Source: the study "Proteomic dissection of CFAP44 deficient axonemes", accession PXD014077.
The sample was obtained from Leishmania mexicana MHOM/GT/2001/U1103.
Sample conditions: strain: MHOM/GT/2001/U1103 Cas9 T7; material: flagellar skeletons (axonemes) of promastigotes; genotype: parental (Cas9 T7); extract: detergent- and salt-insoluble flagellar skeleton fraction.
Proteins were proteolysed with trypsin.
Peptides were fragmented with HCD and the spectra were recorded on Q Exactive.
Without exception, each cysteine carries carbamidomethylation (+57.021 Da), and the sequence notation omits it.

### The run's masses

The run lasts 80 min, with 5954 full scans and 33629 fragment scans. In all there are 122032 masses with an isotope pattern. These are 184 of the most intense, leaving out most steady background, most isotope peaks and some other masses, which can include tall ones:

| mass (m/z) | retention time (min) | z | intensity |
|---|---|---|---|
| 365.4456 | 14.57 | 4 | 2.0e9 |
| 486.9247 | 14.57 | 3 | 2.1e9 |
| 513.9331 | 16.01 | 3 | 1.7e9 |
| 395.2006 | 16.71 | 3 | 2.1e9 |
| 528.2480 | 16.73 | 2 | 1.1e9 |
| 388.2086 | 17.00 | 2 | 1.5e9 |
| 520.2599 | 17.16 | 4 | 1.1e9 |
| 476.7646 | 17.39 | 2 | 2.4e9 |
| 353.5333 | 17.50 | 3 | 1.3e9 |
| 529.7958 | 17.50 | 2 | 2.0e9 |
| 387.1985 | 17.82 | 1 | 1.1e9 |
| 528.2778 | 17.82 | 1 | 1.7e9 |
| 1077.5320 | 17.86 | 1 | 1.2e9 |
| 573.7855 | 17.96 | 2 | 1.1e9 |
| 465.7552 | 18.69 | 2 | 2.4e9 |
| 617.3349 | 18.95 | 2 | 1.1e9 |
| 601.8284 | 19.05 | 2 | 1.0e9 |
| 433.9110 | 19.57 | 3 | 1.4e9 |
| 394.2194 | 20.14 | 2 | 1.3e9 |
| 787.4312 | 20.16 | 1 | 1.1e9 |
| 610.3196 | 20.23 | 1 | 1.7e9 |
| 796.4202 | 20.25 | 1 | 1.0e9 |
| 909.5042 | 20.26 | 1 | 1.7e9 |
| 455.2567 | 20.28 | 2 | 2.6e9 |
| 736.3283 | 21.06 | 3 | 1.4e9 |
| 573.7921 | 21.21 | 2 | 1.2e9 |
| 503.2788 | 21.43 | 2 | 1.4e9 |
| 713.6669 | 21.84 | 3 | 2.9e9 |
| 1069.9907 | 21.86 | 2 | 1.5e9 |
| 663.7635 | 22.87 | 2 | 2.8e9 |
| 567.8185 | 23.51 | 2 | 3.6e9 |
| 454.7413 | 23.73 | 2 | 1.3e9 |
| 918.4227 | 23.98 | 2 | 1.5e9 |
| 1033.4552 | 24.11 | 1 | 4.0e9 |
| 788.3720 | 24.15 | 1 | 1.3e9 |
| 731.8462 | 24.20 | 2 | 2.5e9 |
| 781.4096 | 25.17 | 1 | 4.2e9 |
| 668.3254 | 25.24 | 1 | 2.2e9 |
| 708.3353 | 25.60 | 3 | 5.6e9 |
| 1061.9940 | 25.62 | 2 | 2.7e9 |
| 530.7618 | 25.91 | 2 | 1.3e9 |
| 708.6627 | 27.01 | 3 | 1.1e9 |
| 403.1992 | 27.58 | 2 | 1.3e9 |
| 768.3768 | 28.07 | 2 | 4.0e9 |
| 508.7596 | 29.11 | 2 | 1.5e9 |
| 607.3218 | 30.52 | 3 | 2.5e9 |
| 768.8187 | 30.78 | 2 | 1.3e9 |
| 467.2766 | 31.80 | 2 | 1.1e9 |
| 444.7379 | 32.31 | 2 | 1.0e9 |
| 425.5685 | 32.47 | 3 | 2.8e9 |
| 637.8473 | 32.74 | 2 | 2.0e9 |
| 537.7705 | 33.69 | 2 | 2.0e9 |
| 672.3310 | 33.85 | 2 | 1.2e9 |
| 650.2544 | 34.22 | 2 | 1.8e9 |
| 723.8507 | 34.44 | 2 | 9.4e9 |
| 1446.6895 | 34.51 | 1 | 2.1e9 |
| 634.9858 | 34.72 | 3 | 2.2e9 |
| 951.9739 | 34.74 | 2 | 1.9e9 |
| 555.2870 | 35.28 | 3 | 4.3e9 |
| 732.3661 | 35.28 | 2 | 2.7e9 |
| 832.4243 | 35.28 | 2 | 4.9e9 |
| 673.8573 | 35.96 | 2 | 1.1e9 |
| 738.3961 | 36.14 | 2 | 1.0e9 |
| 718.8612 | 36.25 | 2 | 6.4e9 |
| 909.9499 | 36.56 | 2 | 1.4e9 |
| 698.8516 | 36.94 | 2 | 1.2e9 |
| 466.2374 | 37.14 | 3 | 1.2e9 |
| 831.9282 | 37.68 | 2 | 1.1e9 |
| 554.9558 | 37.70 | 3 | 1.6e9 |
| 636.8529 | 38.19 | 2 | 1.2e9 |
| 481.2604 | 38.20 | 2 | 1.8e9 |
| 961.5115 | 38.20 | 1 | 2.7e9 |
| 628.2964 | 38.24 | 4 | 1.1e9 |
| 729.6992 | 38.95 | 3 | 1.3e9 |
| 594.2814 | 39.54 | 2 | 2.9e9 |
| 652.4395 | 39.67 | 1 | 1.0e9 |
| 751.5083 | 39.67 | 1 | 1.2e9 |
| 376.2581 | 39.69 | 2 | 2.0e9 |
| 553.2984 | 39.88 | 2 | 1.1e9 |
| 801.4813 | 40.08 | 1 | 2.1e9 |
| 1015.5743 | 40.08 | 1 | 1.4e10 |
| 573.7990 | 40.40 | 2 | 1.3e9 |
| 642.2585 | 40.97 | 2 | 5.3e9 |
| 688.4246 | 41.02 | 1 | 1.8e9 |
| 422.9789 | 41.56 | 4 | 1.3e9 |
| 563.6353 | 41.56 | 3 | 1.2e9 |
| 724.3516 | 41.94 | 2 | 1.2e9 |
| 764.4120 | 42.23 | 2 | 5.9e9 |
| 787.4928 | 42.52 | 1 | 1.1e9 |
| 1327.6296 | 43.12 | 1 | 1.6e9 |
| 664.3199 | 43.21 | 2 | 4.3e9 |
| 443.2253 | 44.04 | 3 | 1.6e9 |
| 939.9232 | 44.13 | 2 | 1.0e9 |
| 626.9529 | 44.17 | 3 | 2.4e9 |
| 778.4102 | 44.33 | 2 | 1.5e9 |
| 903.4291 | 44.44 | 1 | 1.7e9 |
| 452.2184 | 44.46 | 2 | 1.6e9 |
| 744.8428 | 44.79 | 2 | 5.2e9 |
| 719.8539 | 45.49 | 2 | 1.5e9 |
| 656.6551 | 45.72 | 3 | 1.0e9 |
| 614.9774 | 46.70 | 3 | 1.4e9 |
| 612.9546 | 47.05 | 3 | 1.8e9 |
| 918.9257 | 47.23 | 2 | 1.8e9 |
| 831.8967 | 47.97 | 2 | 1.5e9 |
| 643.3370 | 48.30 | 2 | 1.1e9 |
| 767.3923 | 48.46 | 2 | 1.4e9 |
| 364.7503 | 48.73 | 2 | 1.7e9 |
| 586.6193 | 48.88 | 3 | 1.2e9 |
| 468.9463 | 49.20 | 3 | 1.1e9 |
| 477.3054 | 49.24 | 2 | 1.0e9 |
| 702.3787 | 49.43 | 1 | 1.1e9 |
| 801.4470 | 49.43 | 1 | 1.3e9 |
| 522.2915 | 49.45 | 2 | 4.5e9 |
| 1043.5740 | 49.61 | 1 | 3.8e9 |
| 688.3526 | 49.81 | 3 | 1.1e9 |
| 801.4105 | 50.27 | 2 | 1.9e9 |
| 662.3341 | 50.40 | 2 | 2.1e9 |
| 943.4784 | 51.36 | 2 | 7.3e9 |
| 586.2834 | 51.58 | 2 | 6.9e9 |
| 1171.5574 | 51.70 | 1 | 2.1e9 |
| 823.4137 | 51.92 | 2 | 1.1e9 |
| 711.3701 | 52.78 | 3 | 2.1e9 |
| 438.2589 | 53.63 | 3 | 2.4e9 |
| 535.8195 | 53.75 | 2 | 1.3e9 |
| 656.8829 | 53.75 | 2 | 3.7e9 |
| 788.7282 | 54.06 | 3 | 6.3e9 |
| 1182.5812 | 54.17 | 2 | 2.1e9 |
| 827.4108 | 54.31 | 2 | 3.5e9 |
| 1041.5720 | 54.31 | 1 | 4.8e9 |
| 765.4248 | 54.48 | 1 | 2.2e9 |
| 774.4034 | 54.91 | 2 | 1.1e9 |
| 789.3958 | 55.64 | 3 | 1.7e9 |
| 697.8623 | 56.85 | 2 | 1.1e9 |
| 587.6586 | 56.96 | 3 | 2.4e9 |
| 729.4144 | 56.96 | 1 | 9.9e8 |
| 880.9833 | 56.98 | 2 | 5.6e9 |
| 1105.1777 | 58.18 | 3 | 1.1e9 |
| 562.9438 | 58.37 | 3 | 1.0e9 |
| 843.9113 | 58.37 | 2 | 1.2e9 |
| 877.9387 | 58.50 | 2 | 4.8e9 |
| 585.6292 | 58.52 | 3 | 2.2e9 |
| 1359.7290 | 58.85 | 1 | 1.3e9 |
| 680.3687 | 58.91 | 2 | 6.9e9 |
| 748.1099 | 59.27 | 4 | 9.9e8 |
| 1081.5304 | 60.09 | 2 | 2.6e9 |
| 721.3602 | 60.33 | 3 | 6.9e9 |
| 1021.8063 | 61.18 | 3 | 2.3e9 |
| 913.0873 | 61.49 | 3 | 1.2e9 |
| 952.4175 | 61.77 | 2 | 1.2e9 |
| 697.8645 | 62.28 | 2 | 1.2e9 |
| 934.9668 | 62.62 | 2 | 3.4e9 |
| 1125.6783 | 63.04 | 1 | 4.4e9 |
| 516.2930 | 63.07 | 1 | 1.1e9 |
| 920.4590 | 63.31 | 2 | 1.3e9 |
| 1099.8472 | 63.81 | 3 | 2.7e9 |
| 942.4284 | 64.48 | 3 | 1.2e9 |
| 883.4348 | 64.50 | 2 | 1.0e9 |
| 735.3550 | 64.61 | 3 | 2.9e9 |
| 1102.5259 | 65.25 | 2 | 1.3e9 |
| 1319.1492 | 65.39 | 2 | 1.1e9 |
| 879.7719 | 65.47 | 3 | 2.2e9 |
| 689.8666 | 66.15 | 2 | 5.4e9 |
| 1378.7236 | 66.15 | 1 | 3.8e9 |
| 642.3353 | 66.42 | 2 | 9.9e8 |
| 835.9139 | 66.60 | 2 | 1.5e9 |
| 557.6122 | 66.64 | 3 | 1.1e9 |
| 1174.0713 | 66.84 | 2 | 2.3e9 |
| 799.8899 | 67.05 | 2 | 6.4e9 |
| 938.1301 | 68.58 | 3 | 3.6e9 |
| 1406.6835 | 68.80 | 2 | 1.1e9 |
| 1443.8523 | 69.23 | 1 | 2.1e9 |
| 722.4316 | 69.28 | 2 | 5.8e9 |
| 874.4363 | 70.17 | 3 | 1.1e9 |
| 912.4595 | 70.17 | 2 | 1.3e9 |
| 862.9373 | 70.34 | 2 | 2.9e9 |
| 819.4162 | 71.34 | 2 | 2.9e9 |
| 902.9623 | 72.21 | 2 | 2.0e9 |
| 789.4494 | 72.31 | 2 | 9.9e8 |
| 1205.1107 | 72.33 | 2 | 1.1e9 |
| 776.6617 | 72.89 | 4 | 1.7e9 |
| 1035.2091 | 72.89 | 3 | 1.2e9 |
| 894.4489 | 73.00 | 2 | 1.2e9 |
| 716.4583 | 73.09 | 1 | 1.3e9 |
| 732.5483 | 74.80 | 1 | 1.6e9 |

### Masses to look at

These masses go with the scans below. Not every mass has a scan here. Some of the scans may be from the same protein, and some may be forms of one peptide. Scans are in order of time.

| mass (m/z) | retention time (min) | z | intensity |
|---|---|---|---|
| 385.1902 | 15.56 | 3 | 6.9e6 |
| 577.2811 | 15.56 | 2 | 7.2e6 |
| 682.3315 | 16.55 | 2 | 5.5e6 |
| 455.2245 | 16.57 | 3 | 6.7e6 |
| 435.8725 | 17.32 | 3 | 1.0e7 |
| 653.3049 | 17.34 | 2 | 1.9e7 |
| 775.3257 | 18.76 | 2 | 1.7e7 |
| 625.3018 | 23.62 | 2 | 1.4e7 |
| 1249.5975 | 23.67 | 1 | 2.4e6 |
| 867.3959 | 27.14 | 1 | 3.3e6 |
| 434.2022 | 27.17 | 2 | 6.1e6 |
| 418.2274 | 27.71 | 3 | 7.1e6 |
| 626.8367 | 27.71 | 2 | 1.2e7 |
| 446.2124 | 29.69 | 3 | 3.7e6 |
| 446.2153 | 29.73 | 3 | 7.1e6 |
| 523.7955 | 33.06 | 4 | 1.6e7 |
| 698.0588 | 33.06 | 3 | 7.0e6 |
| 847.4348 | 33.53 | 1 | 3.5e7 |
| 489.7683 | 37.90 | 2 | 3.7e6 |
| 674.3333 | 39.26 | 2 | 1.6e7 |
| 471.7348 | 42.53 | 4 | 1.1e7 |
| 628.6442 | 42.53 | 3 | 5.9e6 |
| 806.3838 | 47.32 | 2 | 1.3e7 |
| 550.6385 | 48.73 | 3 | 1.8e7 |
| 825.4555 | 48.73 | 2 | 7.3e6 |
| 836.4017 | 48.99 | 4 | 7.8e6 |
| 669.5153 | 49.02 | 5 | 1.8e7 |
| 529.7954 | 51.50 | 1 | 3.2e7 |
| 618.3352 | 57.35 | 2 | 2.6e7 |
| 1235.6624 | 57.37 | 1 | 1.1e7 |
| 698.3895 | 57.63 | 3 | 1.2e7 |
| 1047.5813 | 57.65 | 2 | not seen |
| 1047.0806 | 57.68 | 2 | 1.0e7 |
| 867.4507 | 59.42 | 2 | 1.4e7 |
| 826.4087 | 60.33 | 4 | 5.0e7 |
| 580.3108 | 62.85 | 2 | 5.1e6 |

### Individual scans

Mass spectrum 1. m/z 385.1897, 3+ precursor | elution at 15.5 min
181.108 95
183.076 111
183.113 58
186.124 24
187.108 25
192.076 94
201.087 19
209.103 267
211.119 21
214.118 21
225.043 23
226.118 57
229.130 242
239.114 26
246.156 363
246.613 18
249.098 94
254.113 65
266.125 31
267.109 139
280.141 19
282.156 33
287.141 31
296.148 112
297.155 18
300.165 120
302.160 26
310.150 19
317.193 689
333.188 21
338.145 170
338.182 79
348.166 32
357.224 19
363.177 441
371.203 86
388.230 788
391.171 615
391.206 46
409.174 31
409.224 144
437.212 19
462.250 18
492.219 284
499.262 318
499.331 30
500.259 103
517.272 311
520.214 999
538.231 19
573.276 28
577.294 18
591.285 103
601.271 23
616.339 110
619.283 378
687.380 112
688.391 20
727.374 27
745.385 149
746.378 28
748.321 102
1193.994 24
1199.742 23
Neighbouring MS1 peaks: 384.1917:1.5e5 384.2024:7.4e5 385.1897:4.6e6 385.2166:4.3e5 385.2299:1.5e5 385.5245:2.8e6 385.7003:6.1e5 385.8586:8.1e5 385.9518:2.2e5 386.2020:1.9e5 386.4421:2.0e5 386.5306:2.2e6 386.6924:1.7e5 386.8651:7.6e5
What each peak is: {"246.156": "y2 +AR", "317.193": "y3 +A", "388.230": "y4 +A", "517.272": "y5 +E", "616.339": "y6 +V", "745.385": "y7 +E", "201.087": "b2 +EA", "229.130": "y2-NH3", "300.165": "y3-NH3", "371.203": "y4-NH3", "499.262": "y5-H2O", "727.374": "y7-H2O", "183.076": "b2-H2O", "254.113": "b3-H2O", "391.171": "b4-H2O", "520.214": "b5-H2O", "619.283": "b6-H2O", "748.321": "b7-H2O", "181.108": "internal AH-CO", "209.103": "internal AH", "214.118": "internal AAA", "239.114": "internal HE-CO", "249.098": "internal HE-H2O", "267.109": "internal HE", "280.141": "internal AAH", "338.145": "internal AHE", "437.212": "internal AHEV"}
Candidate peptides:
* EAAHEVEAAAR (confidence 90%)
From: BRCT domain-containing protein (LMXM_17_0410, E9AR10)

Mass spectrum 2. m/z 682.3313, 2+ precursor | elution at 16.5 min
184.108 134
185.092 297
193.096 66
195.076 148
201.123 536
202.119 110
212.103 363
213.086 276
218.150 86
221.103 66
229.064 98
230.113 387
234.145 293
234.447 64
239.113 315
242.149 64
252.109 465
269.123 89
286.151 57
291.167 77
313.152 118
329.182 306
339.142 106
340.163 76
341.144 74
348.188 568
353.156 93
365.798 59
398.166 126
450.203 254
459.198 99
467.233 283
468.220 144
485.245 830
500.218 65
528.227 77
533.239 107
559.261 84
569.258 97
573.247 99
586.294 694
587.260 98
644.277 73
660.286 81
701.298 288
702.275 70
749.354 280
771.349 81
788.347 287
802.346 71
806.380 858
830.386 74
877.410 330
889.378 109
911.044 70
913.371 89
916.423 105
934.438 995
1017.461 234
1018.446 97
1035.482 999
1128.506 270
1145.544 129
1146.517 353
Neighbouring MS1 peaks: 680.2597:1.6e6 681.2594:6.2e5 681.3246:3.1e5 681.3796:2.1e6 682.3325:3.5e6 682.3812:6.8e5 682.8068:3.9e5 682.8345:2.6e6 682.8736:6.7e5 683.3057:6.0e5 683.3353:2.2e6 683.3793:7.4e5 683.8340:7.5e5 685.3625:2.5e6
What each peak is: {"234.145": "y2 +SK", "348.188": "y3 +N", "485.245": "y4 +H", "586.294": "y5 +T", "749.354": "y6 +Y", "806.380": "y7 +G", "877.410": "y8 +A", "934.438": "y9 +G", "1035.482": "y10 +T", "201.123": "b2 +SI", "329.182": "b3 +Q", "467.233": "y4-H2O", "468.220": "y4-NH3", "916.423": "y9-H2O", "1018.446": "y10-NH3", "1145.544": "y11-H2O", "1146.517": "y11-NH3", "202.119": "internal QT-CO", "212.103": "internal QT-H2O", "221.103": "internal TH-H2O", "230.113": "internal QT", "239.113": "internal TH", "242.149": "internal IQ", "252.109": "internal HN", "339.142": "internal HNS", "353.156": "internal THN", "459.198": "internal GYTH"}
Candidate peptides:
* SIQTGAGYTHNSK (confidence 99%)
From: Fatty-acid desaturase (LMXM_24_2250, E9AX71)

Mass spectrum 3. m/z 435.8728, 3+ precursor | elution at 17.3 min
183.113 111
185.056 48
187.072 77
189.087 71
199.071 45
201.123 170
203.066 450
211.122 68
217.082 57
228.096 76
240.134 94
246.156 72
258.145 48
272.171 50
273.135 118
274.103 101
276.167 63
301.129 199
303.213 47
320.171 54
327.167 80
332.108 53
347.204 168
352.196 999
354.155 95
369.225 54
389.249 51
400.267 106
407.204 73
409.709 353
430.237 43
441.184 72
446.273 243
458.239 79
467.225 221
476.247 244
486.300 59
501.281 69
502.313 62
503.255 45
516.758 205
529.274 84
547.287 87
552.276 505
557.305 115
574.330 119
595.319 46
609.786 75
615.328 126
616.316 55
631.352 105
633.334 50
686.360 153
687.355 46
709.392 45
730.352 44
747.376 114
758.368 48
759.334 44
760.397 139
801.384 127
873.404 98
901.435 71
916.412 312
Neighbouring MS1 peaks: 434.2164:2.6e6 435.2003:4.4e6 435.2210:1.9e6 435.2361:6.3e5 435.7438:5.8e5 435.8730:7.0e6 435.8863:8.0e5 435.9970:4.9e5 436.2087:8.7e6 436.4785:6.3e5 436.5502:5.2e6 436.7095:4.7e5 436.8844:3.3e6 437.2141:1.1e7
What each peak is: {"246.156": "y2 +AR", "347.204": "y3 +T", "476.247": "y4 +E", "352.196": "y6 2+ +AR", "409.709": "y7 2+ +D", "467.225": "y8 2+ +D", "516.758": "y9 2+ +V", "552.276": "y10 2+ +A", "609.786": "y11 2+ +D", "203.066": "b2 +SD", "274.103": "b3 +A", "458.239": "y4-H2O", "686.360": "y6-NH3", "801.384": "y7-NH3", "916.412": "y8-NH3", "185.056": "b2-H2O", "187.072": "internal DA"}
Candidate peptides:
* SDAVDDARETAR (confidence 99%)
From: Heat shock protein 70 (LMXM_28_2820, E9B0A4)

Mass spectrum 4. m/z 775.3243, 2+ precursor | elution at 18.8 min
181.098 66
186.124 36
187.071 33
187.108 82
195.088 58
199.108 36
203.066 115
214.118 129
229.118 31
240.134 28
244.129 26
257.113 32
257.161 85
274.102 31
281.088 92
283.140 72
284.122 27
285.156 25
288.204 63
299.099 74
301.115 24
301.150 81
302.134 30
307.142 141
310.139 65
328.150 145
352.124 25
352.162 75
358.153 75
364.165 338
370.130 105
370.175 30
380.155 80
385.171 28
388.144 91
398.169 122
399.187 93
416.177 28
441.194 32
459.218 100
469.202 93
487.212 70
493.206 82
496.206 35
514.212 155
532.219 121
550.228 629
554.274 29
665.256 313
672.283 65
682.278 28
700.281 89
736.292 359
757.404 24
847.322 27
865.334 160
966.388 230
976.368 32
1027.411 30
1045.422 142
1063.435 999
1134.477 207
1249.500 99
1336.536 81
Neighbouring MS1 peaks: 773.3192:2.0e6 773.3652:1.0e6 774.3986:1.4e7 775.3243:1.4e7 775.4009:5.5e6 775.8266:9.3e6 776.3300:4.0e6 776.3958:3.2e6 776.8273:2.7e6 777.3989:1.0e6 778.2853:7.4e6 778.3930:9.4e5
What each peak is: {"307.142": "y2 +CK", "364.165": "y3 +G", "493.206": "y4 +E", "550.228": "y5 +G", "665.256": "y6 +D", "736.292": "y7 +A", "865.334": "y8 +E", "966.388": "y9 +T", "1063.435": "y10 +P", "532.219": "y10 2+", "1134.477": "y11 +A", "1249.500": "y12 +D", "1336.536": "y13 +S", "214.118": "b3 +GGV", "301.150": "b4 +S", "416.177": "b5 +D", "487.212": "b6 +A", "847.322": "y8-H2O", "1045.422": "y10-H2O", "283.140": "b4-H2O", "398.169": "b5-H2O", "469.202": "b6-H2O", "186.124": "a3", "459.218": "a6", "181.098": "internal PT-H2O", "187.071": "internal DA", "187.108": "internal VS", "199.108": "internal PT", "203.066": "internal SD", "244.129": "internal GVS", "274.102": "internal SDA", "284.122": "internal DAP", "302.134": "internal VSD", "310.139": "internal PTE-H2O", "328.150": "internal PTE", "385.171": "internal DAPT", "399.187": "internal APTE", "514.212": "internal PTEAD"}
Candidate peptides:
* GGVSDAPTEADGEGCK (confidence 99%)
From: BRCT domain-containing protein (LMXM_17_0410, E9AR10)

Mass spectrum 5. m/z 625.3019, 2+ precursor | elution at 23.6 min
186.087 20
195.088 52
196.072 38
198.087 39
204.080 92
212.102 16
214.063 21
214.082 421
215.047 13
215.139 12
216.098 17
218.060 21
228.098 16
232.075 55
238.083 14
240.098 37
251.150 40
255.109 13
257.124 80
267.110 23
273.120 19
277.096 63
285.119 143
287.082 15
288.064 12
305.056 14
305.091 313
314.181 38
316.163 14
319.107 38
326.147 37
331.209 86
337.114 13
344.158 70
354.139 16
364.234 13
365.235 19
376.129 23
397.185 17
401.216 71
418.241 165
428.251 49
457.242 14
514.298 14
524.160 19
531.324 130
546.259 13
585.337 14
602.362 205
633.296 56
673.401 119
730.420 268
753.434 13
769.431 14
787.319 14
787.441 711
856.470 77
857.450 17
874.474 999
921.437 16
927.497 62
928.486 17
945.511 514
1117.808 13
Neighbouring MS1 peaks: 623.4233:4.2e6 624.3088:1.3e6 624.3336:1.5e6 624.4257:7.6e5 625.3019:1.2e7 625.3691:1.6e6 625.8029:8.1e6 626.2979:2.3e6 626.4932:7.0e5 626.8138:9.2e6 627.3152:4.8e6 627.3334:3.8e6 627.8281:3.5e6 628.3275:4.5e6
What each peak is: {"331.209": "y3 +GVR", "418.241": "y4 +S", "531.324": "y5 +L", "602.362": "y6 +A", "673.401": "y7 +A", "730.420": "y8 +G", "787.441": "y9 +G", "874.474": "y10 +S", "945.511": "y11 +A", "305.091": "b3 +SGC", "376.129": "b4 +A", "314.181": "y3-NH3", "401.216": "y4-NH3", "514.298": "y5-NH3", "585.337": "y6-NH3", "769.431": "y9-H2O", "856.470": "y10-H2O", "857.450": "y10-NH3", "927.497": "y11-H2O", "928.486": "y11-NH3", "287.082": "b3-H2O", "277.096": "a3", "186.087": "internal GGA", "198.087": "internal ASG-H2O", "204.080": "internal CA-CO", "216.098": "internal ASG", "218.060": "internal GC", "232.075": "internal CA", "257.124": "internal GGAA", "273.120": "internal ASGG", "319.107": "internal CAS"}
Candidate peptides:
* SGCASGGAALSGVR (confidence 99%)
From: BRCT domain-containing protein (LMXM_17_0410, E9AR10)

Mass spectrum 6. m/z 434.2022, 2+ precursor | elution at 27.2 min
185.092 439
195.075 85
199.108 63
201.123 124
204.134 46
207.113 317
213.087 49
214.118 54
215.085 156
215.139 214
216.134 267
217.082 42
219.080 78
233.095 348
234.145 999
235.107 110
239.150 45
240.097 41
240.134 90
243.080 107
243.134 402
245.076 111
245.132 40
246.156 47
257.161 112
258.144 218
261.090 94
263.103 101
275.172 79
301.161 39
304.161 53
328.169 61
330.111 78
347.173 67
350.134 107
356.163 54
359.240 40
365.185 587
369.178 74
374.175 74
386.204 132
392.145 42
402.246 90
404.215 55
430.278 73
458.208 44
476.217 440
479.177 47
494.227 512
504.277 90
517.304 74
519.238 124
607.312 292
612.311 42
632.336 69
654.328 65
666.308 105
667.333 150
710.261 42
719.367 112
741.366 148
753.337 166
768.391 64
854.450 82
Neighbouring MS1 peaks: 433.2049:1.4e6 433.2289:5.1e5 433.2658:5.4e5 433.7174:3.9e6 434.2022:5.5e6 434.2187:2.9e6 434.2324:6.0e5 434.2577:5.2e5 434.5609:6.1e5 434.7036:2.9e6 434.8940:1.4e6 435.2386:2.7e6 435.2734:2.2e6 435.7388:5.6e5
What each peak is: {"234.145": "y2 +SK", "365.185": "y3 +M", "494.227": "y4 +E", "607.312": "y5 +I", "304.161": "y5 2+", "261.090": "b2 +EM", "374.175": "b3 +I", "216.134": "y2-H2O", "347.173": "y3-H2O", "476.217": "y4-H2O", "243.080": "b2-H2O", "356.163": "b3-H2O", "233.095": "a2", "215.139": "internal IE-CO", "219.080": "internal MS", "243.134": "internal IE", "245.132": "internal MI"}
Candidate peptides:
* EMIEMSK (confidence 98%)
From: Heat shock protein 70 (LMXM_28_2820, E9B0A4)
Probable second peptide in the scan: AYGGVLSHDQVR (3+, m/z 434.56): b2 235.107, y3 402.246, y5 654.328, y6 741.366, y7 854.450

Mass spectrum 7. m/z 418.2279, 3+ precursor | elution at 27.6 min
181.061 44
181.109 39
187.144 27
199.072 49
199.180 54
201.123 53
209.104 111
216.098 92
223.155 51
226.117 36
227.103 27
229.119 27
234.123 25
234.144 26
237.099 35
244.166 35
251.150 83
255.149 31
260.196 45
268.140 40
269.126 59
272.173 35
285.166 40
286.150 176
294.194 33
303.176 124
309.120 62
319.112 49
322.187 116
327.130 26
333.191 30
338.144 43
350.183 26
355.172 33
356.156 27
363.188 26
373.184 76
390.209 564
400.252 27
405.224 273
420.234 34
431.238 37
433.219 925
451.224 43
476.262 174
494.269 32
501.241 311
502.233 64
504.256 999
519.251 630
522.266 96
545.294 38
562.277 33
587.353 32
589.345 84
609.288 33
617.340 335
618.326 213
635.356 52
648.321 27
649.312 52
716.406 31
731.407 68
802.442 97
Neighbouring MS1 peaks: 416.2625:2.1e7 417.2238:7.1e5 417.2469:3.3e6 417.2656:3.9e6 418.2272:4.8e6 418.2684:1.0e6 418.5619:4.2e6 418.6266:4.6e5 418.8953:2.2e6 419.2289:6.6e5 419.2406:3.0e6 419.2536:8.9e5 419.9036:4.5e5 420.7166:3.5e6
What each peak is: {"303.176": "y2 +QR", "390.209": "y3 +S", "519.251": "y4 +E", "618.326": "y5 +V", "731.407": "y6 +L", "802.442": "y7 +A", "451.224": "b4", "226.117": "b4 2+", "522.266": "b5 +A", "635.356": "b6 +L", "285.166": "y2-H2O", "286.150": "y2-NH3", "373.184": "y3-NH3", "501.241": "y4-H2O", "502.233": "y4-NH3", "433.219": "b4-H2O", "504.256": "b5-H2O", "617.340": "b6-H2O", "716.406": "b7-H2O", "494.269": "a5", "181.109": "internal HA-CO", "201.123": "internal VE-CO", "209.104": "internal HA", "216.098": "internal SQ", "223.155": "internal IH-CO", "229.119": "internal VE", "251.150": "internal IH", "322.187": "internal AIH"}
Candidate peptides:
* EAIHALVESQR (confidence 99%)
From: BRCT domain-containing protein (LMXM_17_0410, E9AR10)

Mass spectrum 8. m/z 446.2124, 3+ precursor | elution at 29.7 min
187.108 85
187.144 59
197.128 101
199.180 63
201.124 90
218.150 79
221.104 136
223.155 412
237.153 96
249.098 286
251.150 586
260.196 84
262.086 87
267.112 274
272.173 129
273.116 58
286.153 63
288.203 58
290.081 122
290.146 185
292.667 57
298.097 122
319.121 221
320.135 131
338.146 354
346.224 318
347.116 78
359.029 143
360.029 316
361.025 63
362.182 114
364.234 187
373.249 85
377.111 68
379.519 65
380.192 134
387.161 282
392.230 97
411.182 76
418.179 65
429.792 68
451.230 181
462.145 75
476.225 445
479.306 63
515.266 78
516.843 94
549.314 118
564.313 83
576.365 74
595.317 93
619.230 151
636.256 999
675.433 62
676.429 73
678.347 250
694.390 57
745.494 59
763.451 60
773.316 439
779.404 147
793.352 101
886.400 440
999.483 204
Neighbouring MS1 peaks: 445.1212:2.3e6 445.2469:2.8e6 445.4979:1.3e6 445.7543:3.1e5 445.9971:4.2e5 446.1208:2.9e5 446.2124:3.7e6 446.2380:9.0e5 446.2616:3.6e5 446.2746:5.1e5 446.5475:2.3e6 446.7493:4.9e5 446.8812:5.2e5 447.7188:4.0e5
What each peak is: {"290.146": "y2 +DR", "476.225": "y3 +W", "636.256": "y4 +C", "773.316": "y5 +H", "387.161": "y5 2+", "886.400": "y6 +L", "999.483": "y7 +L", "379.519": "y8 3+ +H", "338.146": "b3 +AEH", "451.230": "b4 +L", "564.313": "b5 +L", "273.116": "y2-NH3", "619.230": "y4-NH3", "320.135": "b3-H2O", "362.182": "internal EHL-H2O", "364.234": "internal HLL", "380.192": "internal EHL", "411.182": "internal LHC", "462.145": "internal CWD"}
Candidate peptides:
* AEHLLHCWDR (confidence 99%)
From: BRCT domain-containing protein (LMXM_17_0410, E9AR10)

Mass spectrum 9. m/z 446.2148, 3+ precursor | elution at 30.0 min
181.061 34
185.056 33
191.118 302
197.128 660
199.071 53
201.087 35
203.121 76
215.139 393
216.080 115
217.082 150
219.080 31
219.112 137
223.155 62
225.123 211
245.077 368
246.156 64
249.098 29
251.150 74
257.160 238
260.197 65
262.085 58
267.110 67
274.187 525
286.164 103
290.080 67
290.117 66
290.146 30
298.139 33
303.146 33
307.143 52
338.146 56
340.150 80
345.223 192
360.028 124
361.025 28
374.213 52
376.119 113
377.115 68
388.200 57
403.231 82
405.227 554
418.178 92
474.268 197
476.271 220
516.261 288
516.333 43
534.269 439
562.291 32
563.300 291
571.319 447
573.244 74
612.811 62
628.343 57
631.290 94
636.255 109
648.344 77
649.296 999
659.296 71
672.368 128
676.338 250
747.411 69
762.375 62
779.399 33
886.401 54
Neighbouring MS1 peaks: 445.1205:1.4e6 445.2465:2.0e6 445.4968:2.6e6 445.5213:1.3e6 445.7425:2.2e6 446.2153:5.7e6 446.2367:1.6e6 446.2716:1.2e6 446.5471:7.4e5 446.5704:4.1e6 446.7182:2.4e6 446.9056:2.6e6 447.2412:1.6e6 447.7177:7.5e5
Same precursor as scan 8 and at about the same time. Recurring here: scan 8's b3, y2, y4 and y6.
What each peak is: {"290.146": "y2 +DR", "636.255": "y4 +CW", "886.401": "y6 +LH", "201.087": "b2 +AE", "338.146": "b3 +H"}
Candidate peptides:
* AEHLLHCWDR (confidence 90%)
From: BRCT domain-containing protein (LMXM_17_0410, E9AR10)

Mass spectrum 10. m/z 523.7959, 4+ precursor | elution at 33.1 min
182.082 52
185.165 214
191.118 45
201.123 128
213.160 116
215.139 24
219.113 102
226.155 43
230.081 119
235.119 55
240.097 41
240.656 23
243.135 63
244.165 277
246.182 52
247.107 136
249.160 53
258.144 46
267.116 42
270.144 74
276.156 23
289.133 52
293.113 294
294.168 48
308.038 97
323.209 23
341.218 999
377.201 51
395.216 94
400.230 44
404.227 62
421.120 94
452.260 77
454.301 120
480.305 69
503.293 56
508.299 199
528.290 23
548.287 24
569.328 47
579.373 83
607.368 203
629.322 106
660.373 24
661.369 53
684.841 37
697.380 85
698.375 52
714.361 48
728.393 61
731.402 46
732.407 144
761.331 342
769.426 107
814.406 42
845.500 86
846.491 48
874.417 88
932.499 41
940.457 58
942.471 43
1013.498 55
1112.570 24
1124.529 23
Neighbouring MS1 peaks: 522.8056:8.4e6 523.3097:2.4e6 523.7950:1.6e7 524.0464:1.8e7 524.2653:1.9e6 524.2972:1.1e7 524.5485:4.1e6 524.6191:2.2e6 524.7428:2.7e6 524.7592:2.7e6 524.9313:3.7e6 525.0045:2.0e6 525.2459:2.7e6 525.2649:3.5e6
What each peak is: {"246.182": "y2 +VK", "294.168": "b2 +RH", "395.216": "b3 +T", "508.299": "b4 +L", "607.368": "b5 +V", "276.156": "b2-H2O", "377.201": "b3-H2O", "480.305": "a4", "579.373": "a5"}
Candidate peptides:
* RHTLVVQNVDRLSEAQVK (confidence 90%)
From: Heat shock protein 70 (LMXM_28_2820, E9B0A4)

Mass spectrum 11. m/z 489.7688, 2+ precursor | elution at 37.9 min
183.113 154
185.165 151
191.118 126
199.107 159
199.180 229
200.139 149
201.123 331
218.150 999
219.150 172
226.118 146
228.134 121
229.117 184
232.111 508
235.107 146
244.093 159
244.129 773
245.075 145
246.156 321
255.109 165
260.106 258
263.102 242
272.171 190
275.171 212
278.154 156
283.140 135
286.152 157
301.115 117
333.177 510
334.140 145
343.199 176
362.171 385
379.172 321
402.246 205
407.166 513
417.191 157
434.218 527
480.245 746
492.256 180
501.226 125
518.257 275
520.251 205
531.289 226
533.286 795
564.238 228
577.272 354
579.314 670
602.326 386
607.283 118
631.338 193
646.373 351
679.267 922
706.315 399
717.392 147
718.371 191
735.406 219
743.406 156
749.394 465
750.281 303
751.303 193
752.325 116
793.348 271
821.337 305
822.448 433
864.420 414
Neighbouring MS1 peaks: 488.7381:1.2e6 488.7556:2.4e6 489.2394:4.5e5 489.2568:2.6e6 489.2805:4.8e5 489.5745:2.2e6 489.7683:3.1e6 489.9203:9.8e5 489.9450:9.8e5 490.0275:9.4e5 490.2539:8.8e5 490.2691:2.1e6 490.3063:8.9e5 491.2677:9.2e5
What each peak is: {"218.150": "y2 +AK", "333.177": "y3 +D", "480.245": "y4 +F", "579.314": "y5 +V", "735.406": "y7 +GV", "244.129": "b3 +GVS", "200.139": "y2-H2O", "201.123": "y2-NH3", "717.392": "y7-H2O", "718.371": "y7-NH3", "226.118": "b3-H2O", "283.140": "b4-H2O", "334.140": "internal FDA", "343.199": "internal VSGV", "362.171": "internal VFD"}
Candidate peptides:
* GVSGVVFDAK (confidence 99%)
From: Heat shock protein 70 (LMXM_28_2820, E9B0A4)

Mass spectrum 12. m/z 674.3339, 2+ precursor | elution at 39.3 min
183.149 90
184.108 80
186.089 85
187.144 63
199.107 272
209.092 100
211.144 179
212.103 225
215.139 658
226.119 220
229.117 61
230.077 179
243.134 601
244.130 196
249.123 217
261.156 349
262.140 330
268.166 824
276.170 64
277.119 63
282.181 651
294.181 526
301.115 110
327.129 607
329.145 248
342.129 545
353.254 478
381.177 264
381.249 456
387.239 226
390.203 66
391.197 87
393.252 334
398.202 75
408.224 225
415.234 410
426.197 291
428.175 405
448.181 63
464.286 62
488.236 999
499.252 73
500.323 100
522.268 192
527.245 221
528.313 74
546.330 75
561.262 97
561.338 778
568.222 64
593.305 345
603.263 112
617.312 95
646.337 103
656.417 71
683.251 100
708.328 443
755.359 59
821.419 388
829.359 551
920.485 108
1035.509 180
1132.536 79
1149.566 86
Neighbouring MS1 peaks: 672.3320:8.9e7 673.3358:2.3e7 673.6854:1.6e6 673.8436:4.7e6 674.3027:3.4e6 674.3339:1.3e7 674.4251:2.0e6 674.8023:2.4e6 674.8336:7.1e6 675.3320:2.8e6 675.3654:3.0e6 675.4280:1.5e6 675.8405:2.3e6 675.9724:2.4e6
What each peak is: {"261.156": "y2 +NK", "408.224": "y3 +F", "522.268": "y4 +N", "593.305": "y5 +A", "708.328": "y6 +D", "821.419": "y7 +I", "920.485": "y8 +V", "1035.509": "y9 +D", "1149.566": "y10 +N", "199.107": "b2 +TP", "428.175": "b4 +ND", "527.245": "b5 +V", "755.359": "b7 +ID", "244.130": "y2-NH3", "391.197": "y3-NH3", "1132.536": "y10-NH3", "499.252": "a5", "301.115": "internal DAN", "327.129": "internal PND", "329.145": "internal NDV", "426.197": "internal PNDV", "448.181": "internal DANF"}
Candidate peptides:
* TPNDVIDANFNK (confidence 99%)
From: Fatty-acid desaturase (LMXM_24_2250, E9AX71)

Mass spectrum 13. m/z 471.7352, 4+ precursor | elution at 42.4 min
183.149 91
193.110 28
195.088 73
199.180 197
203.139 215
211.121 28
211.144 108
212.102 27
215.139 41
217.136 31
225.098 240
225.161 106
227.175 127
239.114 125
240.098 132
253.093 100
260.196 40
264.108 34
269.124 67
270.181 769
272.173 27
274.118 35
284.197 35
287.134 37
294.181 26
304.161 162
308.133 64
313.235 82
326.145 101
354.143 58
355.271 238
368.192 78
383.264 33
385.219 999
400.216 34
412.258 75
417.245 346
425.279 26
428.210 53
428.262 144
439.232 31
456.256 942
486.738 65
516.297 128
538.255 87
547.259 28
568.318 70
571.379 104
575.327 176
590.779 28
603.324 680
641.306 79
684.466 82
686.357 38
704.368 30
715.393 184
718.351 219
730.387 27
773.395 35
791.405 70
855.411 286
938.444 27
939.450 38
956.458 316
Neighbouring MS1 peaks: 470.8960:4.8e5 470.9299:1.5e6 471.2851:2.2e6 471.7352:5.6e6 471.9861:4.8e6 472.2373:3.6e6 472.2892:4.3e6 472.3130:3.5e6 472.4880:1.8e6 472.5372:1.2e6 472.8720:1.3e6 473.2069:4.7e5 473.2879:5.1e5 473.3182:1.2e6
What each peak is: {"304.161": "y2 +ER", "417.245": "y3 +L", "718.351": "y5 +DW", "855.411": "y6 +H", "428.210": "y6 2+", "956.458": "y7 +T", "547.259": "y8 2+ +H", "590.779": "y9 2+ +S", "385.219": "b3 +RLD", "193.110": "b3 2+", "456.256": "b4 +A", "603.324": "b5 +F", "704.368": "b6 +T", "791.405": "b7 +S", "641.306": "b11 2+", "287.134": "y2-NH3", "400.216": "y3-NH3", "938.444": "y7-H2O", "538.255": "y8-H2O 2+", "368.192": "b3-NH3", "439.232": "b4-NH3", "686.357": "b6-H2O", "773.395": "b7-H2O", "428.262": "a4", "575.327": "a5", "211.121": "internal HT-CO", "225.098": "internal SH", "239.114": "internal HT", "253.093": "internal HD", "308.133": "internal TSH-H2O", "326.145": "internal TSH", "354.143": "internal THD"}
Candidate peptides:
* RLDAFTSHTHDWLER (confidence 99%)
From: Heat shock protein 70 (LMXM_28_2820, E9B0A4)

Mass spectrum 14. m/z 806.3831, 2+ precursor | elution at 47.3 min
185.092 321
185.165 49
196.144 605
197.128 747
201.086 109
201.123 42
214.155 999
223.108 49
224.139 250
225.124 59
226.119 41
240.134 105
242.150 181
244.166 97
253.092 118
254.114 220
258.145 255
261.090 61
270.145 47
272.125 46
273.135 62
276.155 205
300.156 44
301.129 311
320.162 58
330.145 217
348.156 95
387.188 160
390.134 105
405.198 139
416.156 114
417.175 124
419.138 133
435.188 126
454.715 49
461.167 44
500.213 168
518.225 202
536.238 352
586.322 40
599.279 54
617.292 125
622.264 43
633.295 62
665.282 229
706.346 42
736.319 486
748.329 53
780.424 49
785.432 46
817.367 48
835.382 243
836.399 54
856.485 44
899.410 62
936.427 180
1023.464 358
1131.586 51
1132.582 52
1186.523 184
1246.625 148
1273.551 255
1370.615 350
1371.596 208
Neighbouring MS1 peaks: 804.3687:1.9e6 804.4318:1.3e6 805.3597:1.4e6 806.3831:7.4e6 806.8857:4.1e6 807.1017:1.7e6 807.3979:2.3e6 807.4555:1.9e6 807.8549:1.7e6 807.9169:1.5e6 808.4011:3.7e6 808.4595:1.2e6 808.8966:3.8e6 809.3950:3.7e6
What each peak is: {"276.155": "y2 +EK", "405.198": "y3 +E", "536.238": "y4 +M", "665.282": "y5 +E", "736.319": "y6 +A", "835.382": "y7 +V", "936.427": "y8 +T", "1023.464": "y9 +S", "1186.523": "y10 +Y", "1273.551": "y11 +S", "1370.615": "y12 +P", "242.150": "b2 +QL", "258.145": "y2-H2O", "387.188": "y3-H2O", "518.225": "y4-H2O", "817.367": "y7-H2O", "224.139": "b2-H2O", "225.124": "b2-NH3", "214.155": "a2", "185.092": "internal PS", "201.086": "internal AE", "201.123": "internal TV", "261.090": "internal EM", "300.156": "internal VAE", "330.145": "internal PSY-H2O", "348.156": "internal PSY", "390.134": "internal EME", "435.188": "internal PSYS", "461.167": "internal AEME"}
Candidate peptides:
* QLPSYSTVAEMEEK (confidence 99%)
From: Heat shock protein 70 (LMXM_28_2820, E9B0A4)

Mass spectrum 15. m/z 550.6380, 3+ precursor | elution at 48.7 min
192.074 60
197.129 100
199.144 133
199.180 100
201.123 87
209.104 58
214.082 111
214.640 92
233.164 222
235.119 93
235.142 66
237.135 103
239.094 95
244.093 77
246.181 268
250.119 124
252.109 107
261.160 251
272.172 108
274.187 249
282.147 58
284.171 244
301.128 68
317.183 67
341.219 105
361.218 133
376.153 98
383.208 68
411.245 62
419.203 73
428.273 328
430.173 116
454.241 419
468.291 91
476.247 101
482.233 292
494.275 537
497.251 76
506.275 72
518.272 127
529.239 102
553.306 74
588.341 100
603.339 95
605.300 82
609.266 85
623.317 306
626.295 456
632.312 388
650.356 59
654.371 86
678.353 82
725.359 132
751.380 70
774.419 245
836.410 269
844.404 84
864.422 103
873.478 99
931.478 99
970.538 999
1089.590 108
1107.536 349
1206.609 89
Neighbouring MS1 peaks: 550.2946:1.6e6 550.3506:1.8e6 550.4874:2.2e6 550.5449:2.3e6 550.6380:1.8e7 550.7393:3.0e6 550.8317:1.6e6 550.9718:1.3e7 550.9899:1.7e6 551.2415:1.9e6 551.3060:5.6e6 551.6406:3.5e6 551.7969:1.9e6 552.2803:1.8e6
What each peak is: {"246.181": "y2 +VK", "588.341": "y5 +NEV", "774.419": "y6 +W", "873.478": "y7 +V", "970.538": "y8 +P", "654.371": "y11 2+ +SLH", "199.144": "b2 +VV", "1089.590": "y9-H2O"}
Candidate peptides:
* VVGSSLHPVWNEVVK (confidence 95%)
From: C2 domain protein (LMXM_30_0780, E9B1N0)

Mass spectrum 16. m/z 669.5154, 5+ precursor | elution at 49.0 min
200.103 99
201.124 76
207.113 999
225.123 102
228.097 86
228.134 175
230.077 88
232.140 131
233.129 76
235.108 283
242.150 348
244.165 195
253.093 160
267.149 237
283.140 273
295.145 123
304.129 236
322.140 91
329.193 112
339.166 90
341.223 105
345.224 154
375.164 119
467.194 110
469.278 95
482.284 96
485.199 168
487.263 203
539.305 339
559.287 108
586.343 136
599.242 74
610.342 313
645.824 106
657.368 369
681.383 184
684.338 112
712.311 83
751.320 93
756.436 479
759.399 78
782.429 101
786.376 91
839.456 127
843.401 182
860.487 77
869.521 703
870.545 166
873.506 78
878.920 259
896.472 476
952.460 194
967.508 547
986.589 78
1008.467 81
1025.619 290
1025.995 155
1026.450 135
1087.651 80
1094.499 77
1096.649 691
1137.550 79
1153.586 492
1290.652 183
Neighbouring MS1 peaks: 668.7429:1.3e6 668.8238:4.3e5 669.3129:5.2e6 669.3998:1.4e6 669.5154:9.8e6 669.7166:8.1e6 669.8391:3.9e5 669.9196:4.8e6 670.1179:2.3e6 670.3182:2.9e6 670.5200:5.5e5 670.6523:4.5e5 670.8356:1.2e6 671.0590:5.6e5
What each peak is: {"232.140": "y2 +GR", "345.224": "y3 +L", "482.284": "y4 +H", "539.305": "y5 +G", "610.342": "y6 +A", "681.383": "y7 +A", "782.429": "y8 +T", "839.456": "y9 +G", "896.472": "y10 +G", "967.508": "y11 +A", "1153.586": "y12 +W", "1290.652": "y13 +H", "645.824": "y13 2+", "786.376": "y16 2+ +SGH", "843.401": "y17 2+ +N", "878.920": "y18 2+ +A", "952.460": "y19 2+ +F", "1025.995": "y20 2+ +F", "684.338": "y20 3+", "235.108": "b2 +SF", "322.140": "b3 +S", "233.129": "y4-NH3 2+", "304.129": "b3-H2O", "375.164": "b4-H2O", "207.113": "a2", "200.103": "internal AAG", "228.134": "internal GGL", "230.077": "internal DGG", "267.149": "internal FF-CO", "283.140": "internal PGQ", "295.145": "internal FF", "485.199": "internal PGQSD"}
Candidate peptides:
* SFSASTPGQSDGGLFFANSGHHWAGGTAAGHLGR via the M+1 peak (confidence 98%)
From: BRCT domain-containing protein (LMXM_17_0410, E9AR10)

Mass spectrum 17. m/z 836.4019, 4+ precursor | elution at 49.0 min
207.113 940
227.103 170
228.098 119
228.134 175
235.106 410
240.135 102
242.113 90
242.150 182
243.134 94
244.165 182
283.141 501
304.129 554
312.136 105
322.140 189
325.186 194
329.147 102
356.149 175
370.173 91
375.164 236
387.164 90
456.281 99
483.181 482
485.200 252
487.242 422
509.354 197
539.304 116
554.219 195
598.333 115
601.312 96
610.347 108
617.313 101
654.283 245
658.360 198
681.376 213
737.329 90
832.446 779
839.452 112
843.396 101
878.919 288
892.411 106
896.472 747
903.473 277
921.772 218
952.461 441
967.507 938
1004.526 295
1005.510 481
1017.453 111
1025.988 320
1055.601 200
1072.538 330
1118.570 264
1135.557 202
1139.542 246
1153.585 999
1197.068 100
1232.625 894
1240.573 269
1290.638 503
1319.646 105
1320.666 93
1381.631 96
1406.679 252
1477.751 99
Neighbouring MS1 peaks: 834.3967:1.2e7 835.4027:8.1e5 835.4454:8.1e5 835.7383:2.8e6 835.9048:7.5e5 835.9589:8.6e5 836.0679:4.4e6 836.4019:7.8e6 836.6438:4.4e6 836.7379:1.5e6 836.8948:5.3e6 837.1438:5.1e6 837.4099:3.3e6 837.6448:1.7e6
What each peak is: {"539.304": "y5", "610.347": "y6 +A", "681.376": "y7 +A", "839.452": "y9 +GT", "896.472": "y10 +G", "967.507": "y11 +A", "1153.585": "y12 +W", "1290.638": "y13 +H", "843.396": "y17 2+", "878.919": "y18 2+ +A", "952.461": "y19 2+ +F", "1025.988": "y20 2+ +F", "1139.542": "y23 2+ +GGL", "1197.068": "y24 2+ +D", "1240.573": "y25 2+ +S", "1381.631": "y28 2+ +PGQ", "235.106": "b2 +SF", "322.140": "b3 +S", "1135.557": "y12-H2O", "304.129": "b3-H2O", "375.164": "b4-H2O", "207.113": "a2", "228.134": "internal GGL", "283.141": "internal PGQ", "370.173": "internal PGQS", "485.200": "internal PGQSD"}
Candidate peptides:
* SFSASTPGQSDGGLFFANSGHHWAGGTAAGHLGR (confidence 90%)
From: BRCT domain-containing protein (LMXM_17_0410, E9AR10)

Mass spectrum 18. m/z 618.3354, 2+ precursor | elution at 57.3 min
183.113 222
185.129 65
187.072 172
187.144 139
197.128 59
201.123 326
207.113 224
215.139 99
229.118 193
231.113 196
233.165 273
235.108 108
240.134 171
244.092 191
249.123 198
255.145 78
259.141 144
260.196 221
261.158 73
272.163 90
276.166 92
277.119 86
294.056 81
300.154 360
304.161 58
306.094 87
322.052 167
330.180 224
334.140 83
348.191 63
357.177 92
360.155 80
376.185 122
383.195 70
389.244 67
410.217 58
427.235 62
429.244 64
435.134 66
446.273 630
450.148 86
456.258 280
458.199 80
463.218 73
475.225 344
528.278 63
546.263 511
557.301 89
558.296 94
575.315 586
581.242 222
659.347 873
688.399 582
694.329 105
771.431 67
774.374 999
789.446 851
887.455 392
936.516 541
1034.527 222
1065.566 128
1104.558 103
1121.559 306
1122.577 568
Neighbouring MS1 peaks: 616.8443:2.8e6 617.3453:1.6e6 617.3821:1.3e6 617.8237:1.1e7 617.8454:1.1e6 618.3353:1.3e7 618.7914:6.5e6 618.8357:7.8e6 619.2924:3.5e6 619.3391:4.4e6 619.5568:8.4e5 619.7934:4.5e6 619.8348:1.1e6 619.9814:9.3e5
What each peak is: {"276.166": "y2 +TR", "446.273": "y4 +GI", "575.315": "y5 +E", "688.399": "y6 +L", "789.446": "y7 +T", "936.516": "y8 +F", "1065.566": "y9 +E", "1122.577": "y10 +G", "300.154": "b3 +LGE", "259.141": "y2-NH3", "429.244": "y4-NH3", "557.301": "y5-H2O", "771.431": "y7-H2O", "1104.558": "y10-H2O", "272.163": "a3", "334.140": "internal GEF"}
Candidate peptides:
* LGEFTLEGITR (confidence 99%)
From: Heat shock protein 70 (LMXM_28_2820, E9B0A4)

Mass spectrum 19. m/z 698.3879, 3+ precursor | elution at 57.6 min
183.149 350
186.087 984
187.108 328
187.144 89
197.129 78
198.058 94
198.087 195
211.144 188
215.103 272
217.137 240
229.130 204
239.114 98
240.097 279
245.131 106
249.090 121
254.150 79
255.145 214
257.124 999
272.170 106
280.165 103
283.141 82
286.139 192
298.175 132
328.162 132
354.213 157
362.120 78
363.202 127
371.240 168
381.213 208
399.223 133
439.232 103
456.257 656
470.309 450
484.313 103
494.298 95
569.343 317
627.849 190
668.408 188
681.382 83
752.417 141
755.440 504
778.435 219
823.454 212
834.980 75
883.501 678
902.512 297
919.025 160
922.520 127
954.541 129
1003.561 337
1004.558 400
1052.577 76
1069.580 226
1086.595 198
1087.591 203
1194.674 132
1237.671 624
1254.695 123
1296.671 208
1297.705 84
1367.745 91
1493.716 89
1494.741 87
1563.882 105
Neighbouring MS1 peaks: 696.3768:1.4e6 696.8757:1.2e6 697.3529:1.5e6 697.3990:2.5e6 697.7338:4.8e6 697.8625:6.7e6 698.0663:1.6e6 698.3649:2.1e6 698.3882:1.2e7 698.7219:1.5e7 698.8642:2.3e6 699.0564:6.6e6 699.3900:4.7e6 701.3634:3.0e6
What each peak is: {"371.240": "y3 +PVR", "470.309": "y4 +V", "902.512": "y7 +RFE", "1086.595": "y9 +PS", "1254.695": "y11 +PA", "627.849": "y11 2+", "778.435": "y14 2+ +STL", "834.980": "y15 2+ +L", "883.501": "y16 2+ +P", "919.025": "y17 2+ +A", "954.541": "y18 2+ +A", "186.087": "b2 +NA", "257.124": "b3 +A", "328.162": "b4 +A", "354.213": "y3-NH3", "1069.580": "y9-NH3", "1237.671": "y11-NH3", "239.114": "b3-H2O", "240.097": "b3-NH3", "229.130": "a3", "183.149": "internal PL-CO", "197.129": "internal VP", "211.144": "internal PL", "280.165": "internal PLS-H2O", "298.175": "internal PLS", "399.223": "internal PLST", "1087.591": "y9 M+1"}
Candidate peptides:
* NAAAPLSTLPAPSRFEVPVR (confidence 98%)
From: BRCT domain-containing protein (LMXM_17_0410, E9AR10)
Probable second peptide in the scan: IMM[+15.9949]TFSVIPSPR (2+, m/z 697.86): b2 245.131, y2 272.170, y4 456.257, y5 569.343, y6 668.408, y7 755.440, y9 1003.561

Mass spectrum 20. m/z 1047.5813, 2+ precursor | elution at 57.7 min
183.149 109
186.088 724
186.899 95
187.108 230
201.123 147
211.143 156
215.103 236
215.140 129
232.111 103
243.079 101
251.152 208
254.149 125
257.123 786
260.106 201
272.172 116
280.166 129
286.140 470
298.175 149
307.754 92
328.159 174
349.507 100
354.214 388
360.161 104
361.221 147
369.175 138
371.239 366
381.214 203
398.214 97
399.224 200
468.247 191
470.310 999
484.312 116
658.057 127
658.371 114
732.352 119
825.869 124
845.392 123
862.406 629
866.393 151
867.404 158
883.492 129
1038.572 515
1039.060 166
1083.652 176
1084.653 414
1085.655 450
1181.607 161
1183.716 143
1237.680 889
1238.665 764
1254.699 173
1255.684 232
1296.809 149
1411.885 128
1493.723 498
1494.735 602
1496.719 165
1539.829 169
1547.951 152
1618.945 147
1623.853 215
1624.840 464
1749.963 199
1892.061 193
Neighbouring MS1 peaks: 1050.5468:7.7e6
What each peak is: {"371.239": "y3 +PVR", "470.310": "y4 +V", "1254.699": "y11", "883.492": "y16 2+", "186.088": "b2 +NA", "257.123": "b3 +A", "328.159": "b4 +A", "1623.853": "b16", "354.214": "y3-NH3", "1237.680": "y11-NH3", "1038.572": "p-NH3 2+", "280.166": "internal PLS-H2O", "298.175": "internal PLS", "399.224": "internal PLST"}
Candidate peptides:
* NAAAPLSTLPAPSRFEVPVR via the M+1 peak (confidence 90%)
From: BRCT domain-containing protein (LMXM_17_0410, E9AR10)

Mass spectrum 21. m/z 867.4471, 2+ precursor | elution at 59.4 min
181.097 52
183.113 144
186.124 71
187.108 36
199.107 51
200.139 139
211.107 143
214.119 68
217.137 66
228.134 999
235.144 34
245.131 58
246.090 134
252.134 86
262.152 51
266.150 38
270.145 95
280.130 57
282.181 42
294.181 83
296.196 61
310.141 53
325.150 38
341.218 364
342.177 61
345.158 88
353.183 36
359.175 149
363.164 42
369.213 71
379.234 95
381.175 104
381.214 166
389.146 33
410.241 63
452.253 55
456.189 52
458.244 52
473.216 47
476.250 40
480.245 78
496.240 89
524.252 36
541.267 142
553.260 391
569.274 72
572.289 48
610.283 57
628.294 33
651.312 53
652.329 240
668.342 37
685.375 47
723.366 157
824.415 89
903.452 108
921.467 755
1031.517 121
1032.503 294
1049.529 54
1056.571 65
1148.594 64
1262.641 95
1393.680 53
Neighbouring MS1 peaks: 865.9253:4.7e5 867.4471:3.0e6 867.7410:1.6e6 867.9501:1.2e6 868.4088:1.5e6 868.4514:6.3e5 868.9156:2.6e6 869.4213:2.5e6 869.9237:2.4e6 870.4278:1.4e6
What each peak is: {"294.181": "y2 +FK", "381.214": "y3 +S", "496.240": "y4 +D", "553.260": "y5 +G", "652.329": "y6 +V", "723.366": "y7 +A", "824.415": "y8 +T", "921.467": "y9 +P", "1049.529": "y10 +Q", "1148.594": "y11 +V", "1262.641": "y12 +N", "1393.680": "y13 +M", "228.134": "b2 +LN", "341.218": "b3 +L", "685.375": "b6 +MNV", "903.452": "y9-H2O", "1031.517": "y10-H2O", "1032.503": "y10-NH3", "211.107": "b2-NH3", "569.274": "b5-NH3", "668.342": "b6-NH3", "200.139": "a2", "181.097": "internal PT-H2O", "186.124": "internal NV-CO", "199.107": "internal PT", "214.119": "internal NV", "217.137": "internal LM-CO", "245.131": "internal LM", "246.090": "internal MN", "252.134": "internal PTA-H2O", "270.145": "internal PTA", "342.177": "internal NVQ", "345.158": "internal MNV", "359.175": "internal NLM", "369.213": "internal PTAV", "458.244": "internal LMNV", "473.216": "internal NLMN"}
Candidate peptides:
* LNLMNVQPTAVGDSFK (confidence 99%)
From: Uncharacterized protein (LMXM_07_0640, E9AL77)

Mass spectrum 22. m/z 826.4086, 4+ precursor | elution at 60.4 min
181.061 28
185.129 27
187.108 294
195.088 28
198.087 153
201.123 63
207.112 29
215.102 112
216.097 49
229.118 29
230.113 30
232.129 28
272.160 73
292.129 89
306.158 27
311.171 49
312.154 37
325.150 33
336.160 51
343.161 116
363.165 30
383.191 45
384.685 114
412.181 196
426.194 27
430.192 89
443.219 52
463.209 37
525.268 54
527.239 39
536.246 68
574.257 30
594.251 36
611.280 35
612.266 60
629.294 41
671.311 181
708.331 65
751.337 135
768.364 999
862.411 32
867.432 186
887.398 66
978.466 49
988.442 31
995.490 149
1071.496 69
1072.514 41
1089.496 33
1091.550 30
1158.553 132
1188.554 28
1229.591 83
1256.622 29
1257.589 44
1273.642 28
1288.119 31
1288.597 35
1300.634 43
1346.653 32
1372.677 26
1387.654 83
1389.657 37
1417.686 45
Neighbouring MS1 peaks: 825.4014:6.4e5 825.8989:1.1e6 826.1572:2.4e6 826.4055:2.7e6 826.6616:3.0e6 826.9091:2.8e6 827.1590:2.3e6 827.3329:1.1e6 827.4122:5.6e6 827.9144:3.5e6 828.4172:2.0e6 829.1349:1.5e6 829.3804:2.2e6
What each peak is: none made
Candidate peptides: no confident match

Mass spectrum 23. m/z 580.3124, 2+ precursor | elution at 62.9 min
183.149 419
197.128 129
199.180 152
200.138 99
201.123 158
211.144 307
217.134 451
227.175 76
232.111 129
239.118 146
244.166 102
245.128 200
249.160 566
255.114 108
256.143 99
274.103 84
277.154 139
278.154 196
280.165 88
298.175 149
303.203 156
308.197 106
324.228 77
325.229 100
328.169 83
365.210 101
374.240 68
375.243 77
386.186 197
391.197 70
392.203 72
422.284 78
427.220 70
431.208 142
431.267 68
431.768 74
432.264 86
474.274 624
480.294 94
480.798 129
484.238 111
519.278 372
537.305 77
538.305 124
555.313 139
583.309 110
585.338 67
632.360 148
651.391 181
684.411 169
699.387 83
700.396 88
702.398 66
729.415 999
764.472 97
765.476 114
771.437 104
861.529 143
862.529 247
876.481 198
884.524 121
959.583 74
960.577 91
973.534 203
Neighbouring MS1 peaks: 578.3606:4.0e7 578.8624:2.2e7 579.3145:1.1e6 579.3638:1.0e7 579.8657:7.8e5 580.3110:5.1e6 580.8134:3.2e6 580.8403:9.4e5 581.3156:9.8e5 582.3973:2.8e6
What each peak is: {"303.203": "y3 +GVK", "519.278": "y5 +SE", "632.360": "y6 +I", "729.415": "y7 +P", "365.210": "y7 2+", "876.481": "y8 +F", "973.534": "y9 +P", "431.208": "b3 +WPF", "256.143": "a2", "274.103": "internal SEG", "280.165": "internal PIS-H2O", "298.175": "internal PIS", "427.220": "internal PISE", "484.238": "internal PISEG", "583.309": "internal PISEGV"}
Candidate peptides:
* WPFPISEGVK (confidence 99%)
From: Heat shock protein 70 (LMXM_28_2820, E9B0A4)

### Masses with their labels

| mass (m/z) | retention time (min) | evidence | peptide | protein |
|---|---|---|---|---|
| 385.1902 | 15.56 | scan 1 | EAAHEVEAAAR | BRCT domain-containing protein (E9AR10) |
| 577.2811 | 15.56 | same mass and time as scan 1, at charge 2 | EAAHEVEAAAR | BRCT domain-containing protein (E9AR10) |
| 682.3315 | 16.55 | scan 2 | SIQTGAGYTHNSK | Fatty-acid desaturase (E9AX71) |
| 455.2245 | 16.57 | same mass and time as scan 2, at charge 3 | SIQTGAGYTHNSK | Fatty-acid desaturase (E9AX71) |
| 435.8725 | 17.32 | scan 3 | SDAVDDARETAR | Heat shock protein 70 (E9B0A4) |
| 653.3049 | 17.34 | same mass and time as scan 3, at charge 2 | SDAVDDARETAR | Heat shock protein 70 (E9B0A4) |
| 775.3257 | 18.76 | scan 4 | GGVSDAPTEADGEGCK | BRCT domain-containing protein (E9AR10) |
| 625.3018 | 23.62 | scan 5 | SGCASGGAALSGVR | BRCT domain-containing protein (E9AR10) |
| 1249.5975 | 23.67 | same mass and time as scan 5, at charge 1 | SGCASGGAALSGVR | BRCT domain-containing protein (E9AR10) |
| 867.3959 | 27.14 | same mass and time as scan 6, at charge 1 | EMIEMSK | Heat shock protein 70 (E9B0A4) |
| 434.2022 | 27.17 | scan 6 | EMIEMSK | Heat shock protein 70 (E9B0A4) |
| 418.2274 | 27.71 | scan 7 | EAIHALVESQR | BRCT domain-containing protein (E9AR10) |
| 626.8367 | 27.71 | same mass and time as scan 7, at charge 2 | EAIHALVESQR | BRCT domain-containing protein (E9AR10) |
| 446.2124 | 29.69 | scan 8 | AEHLLHCWDR | BRCT domain-containing protein (E9AR10) |
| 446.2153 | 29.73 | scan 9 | AEHLLHCWDR | BRCT domain-containing protein (E9AR10) |
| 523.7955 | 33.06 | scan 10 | RHTLVVQNVDRLSEAQVK | Heat shock protein 70 (E9B0A4) |
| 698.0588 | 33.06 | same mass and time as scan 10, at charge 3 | RHTLVVQNVDRLSEAQVK | Heat shock protein 70 (E9B0A4) |
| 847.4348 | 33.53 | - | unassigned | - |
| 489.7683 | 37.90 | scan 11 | GVSGVVFDAK | Heat shock protein 70 (E9B0A4) |
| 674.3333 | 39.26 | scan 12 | TPNDVIDANFNK | Fatty-acid desaturase (E9AX71) |
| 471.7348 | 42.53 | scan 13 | RLDAFTSHTHDWLER | Heat shock protein 70 (E9B0A4) |
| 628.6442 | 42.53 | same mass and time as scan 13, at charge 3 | RLDAFTSHTHDWLER | Heat shock protein 70 (E9B0A4) |
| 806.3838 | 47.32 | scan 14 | QLPSYSTVAEMEEK | Heat shock protein 70 (E9B0A4) |
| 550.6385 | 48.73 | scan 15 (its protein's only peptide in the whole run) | VVGSSLHPVWNEVVK | C2 domain protein (E9B1N0) (rests on one peptide) |
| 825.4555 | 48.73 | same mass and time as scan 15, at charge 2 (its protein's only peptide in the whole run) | VVGSSLHPVWNEVVK | C2 domain protein (E9B1N0) (rests on one peptide) |
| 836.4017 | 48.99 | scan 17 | SFSASTPGQSDGGLFFANSGHHWAGGTAAGHLGR | BRCT domain-containing protein (E9AR10) |
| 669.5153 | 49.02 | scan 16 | SFSASTPGQSDGGLFFANSGHHWAGGTAAGHLGR via the M+1 peak | BRCT domain-containing protein (E9AR10) |
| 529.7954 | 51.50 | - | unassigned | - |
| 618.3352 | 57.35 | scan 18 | LGEFTLEGITR | Heat shock protein 70 (E9B0A4) |
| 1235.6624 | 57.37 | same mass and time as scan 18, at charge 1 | LGEFTLEGITR | Heat shock protein 70 (E9B0A4) |
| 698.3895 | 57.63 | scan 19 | NAAAPLSTLPAPSRFEVPVR | BRCT domain-containing protein (E9AR10) |
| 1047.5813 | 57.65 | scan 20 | NAAAPLSTLPAPSRFEVPVR via the M+1 peak | BRCT domain-containing protein (E9AR10) |
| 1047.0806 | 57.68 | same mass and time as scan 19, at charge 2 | NAAAPLSTLPAPSRFEVPVR | BRCT domain-containing protein (E9AR10) |
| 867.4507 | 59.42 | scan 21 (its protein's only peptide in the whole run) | LNLMNVQPTAVGDSFK | Uncharacterized protein (E9AL77) (rests on one peptide) |
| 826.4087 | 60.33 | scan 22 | unassigned | - |
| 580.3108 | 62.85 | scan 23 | WPFPISEGVK | Heat shock protein 70 (E9B0A4) |

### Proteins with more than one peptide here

- Scans 1, 4, 5, 7, 8, 9, 16, 17, 19 and 20: 7 peptides of BRCT domain-containing protein (LMXM_17_0410, E9AR10). These scans cover residues 57-67, 89-104, 240-259, 336-346, 472-485, 521-554 and 657-666 of its 1068 residues.
- Scans 2 and 12: 2 peptides of Fatty-acid desaturase (LMXM_24_2250, E9AX71). These scans cover residues 297-308 and 364-376 of its 431 residues.
- Scans 3, 6, 10, 11, 13, 14, 18 and 23: 8 peptides of Heat shock protein 70 (LMXM_28_2820, E9B0A4). These scans cover residues 66-75, 94-103, 473-483, 515-539, 544-555 and 583-611 of its 661 residues.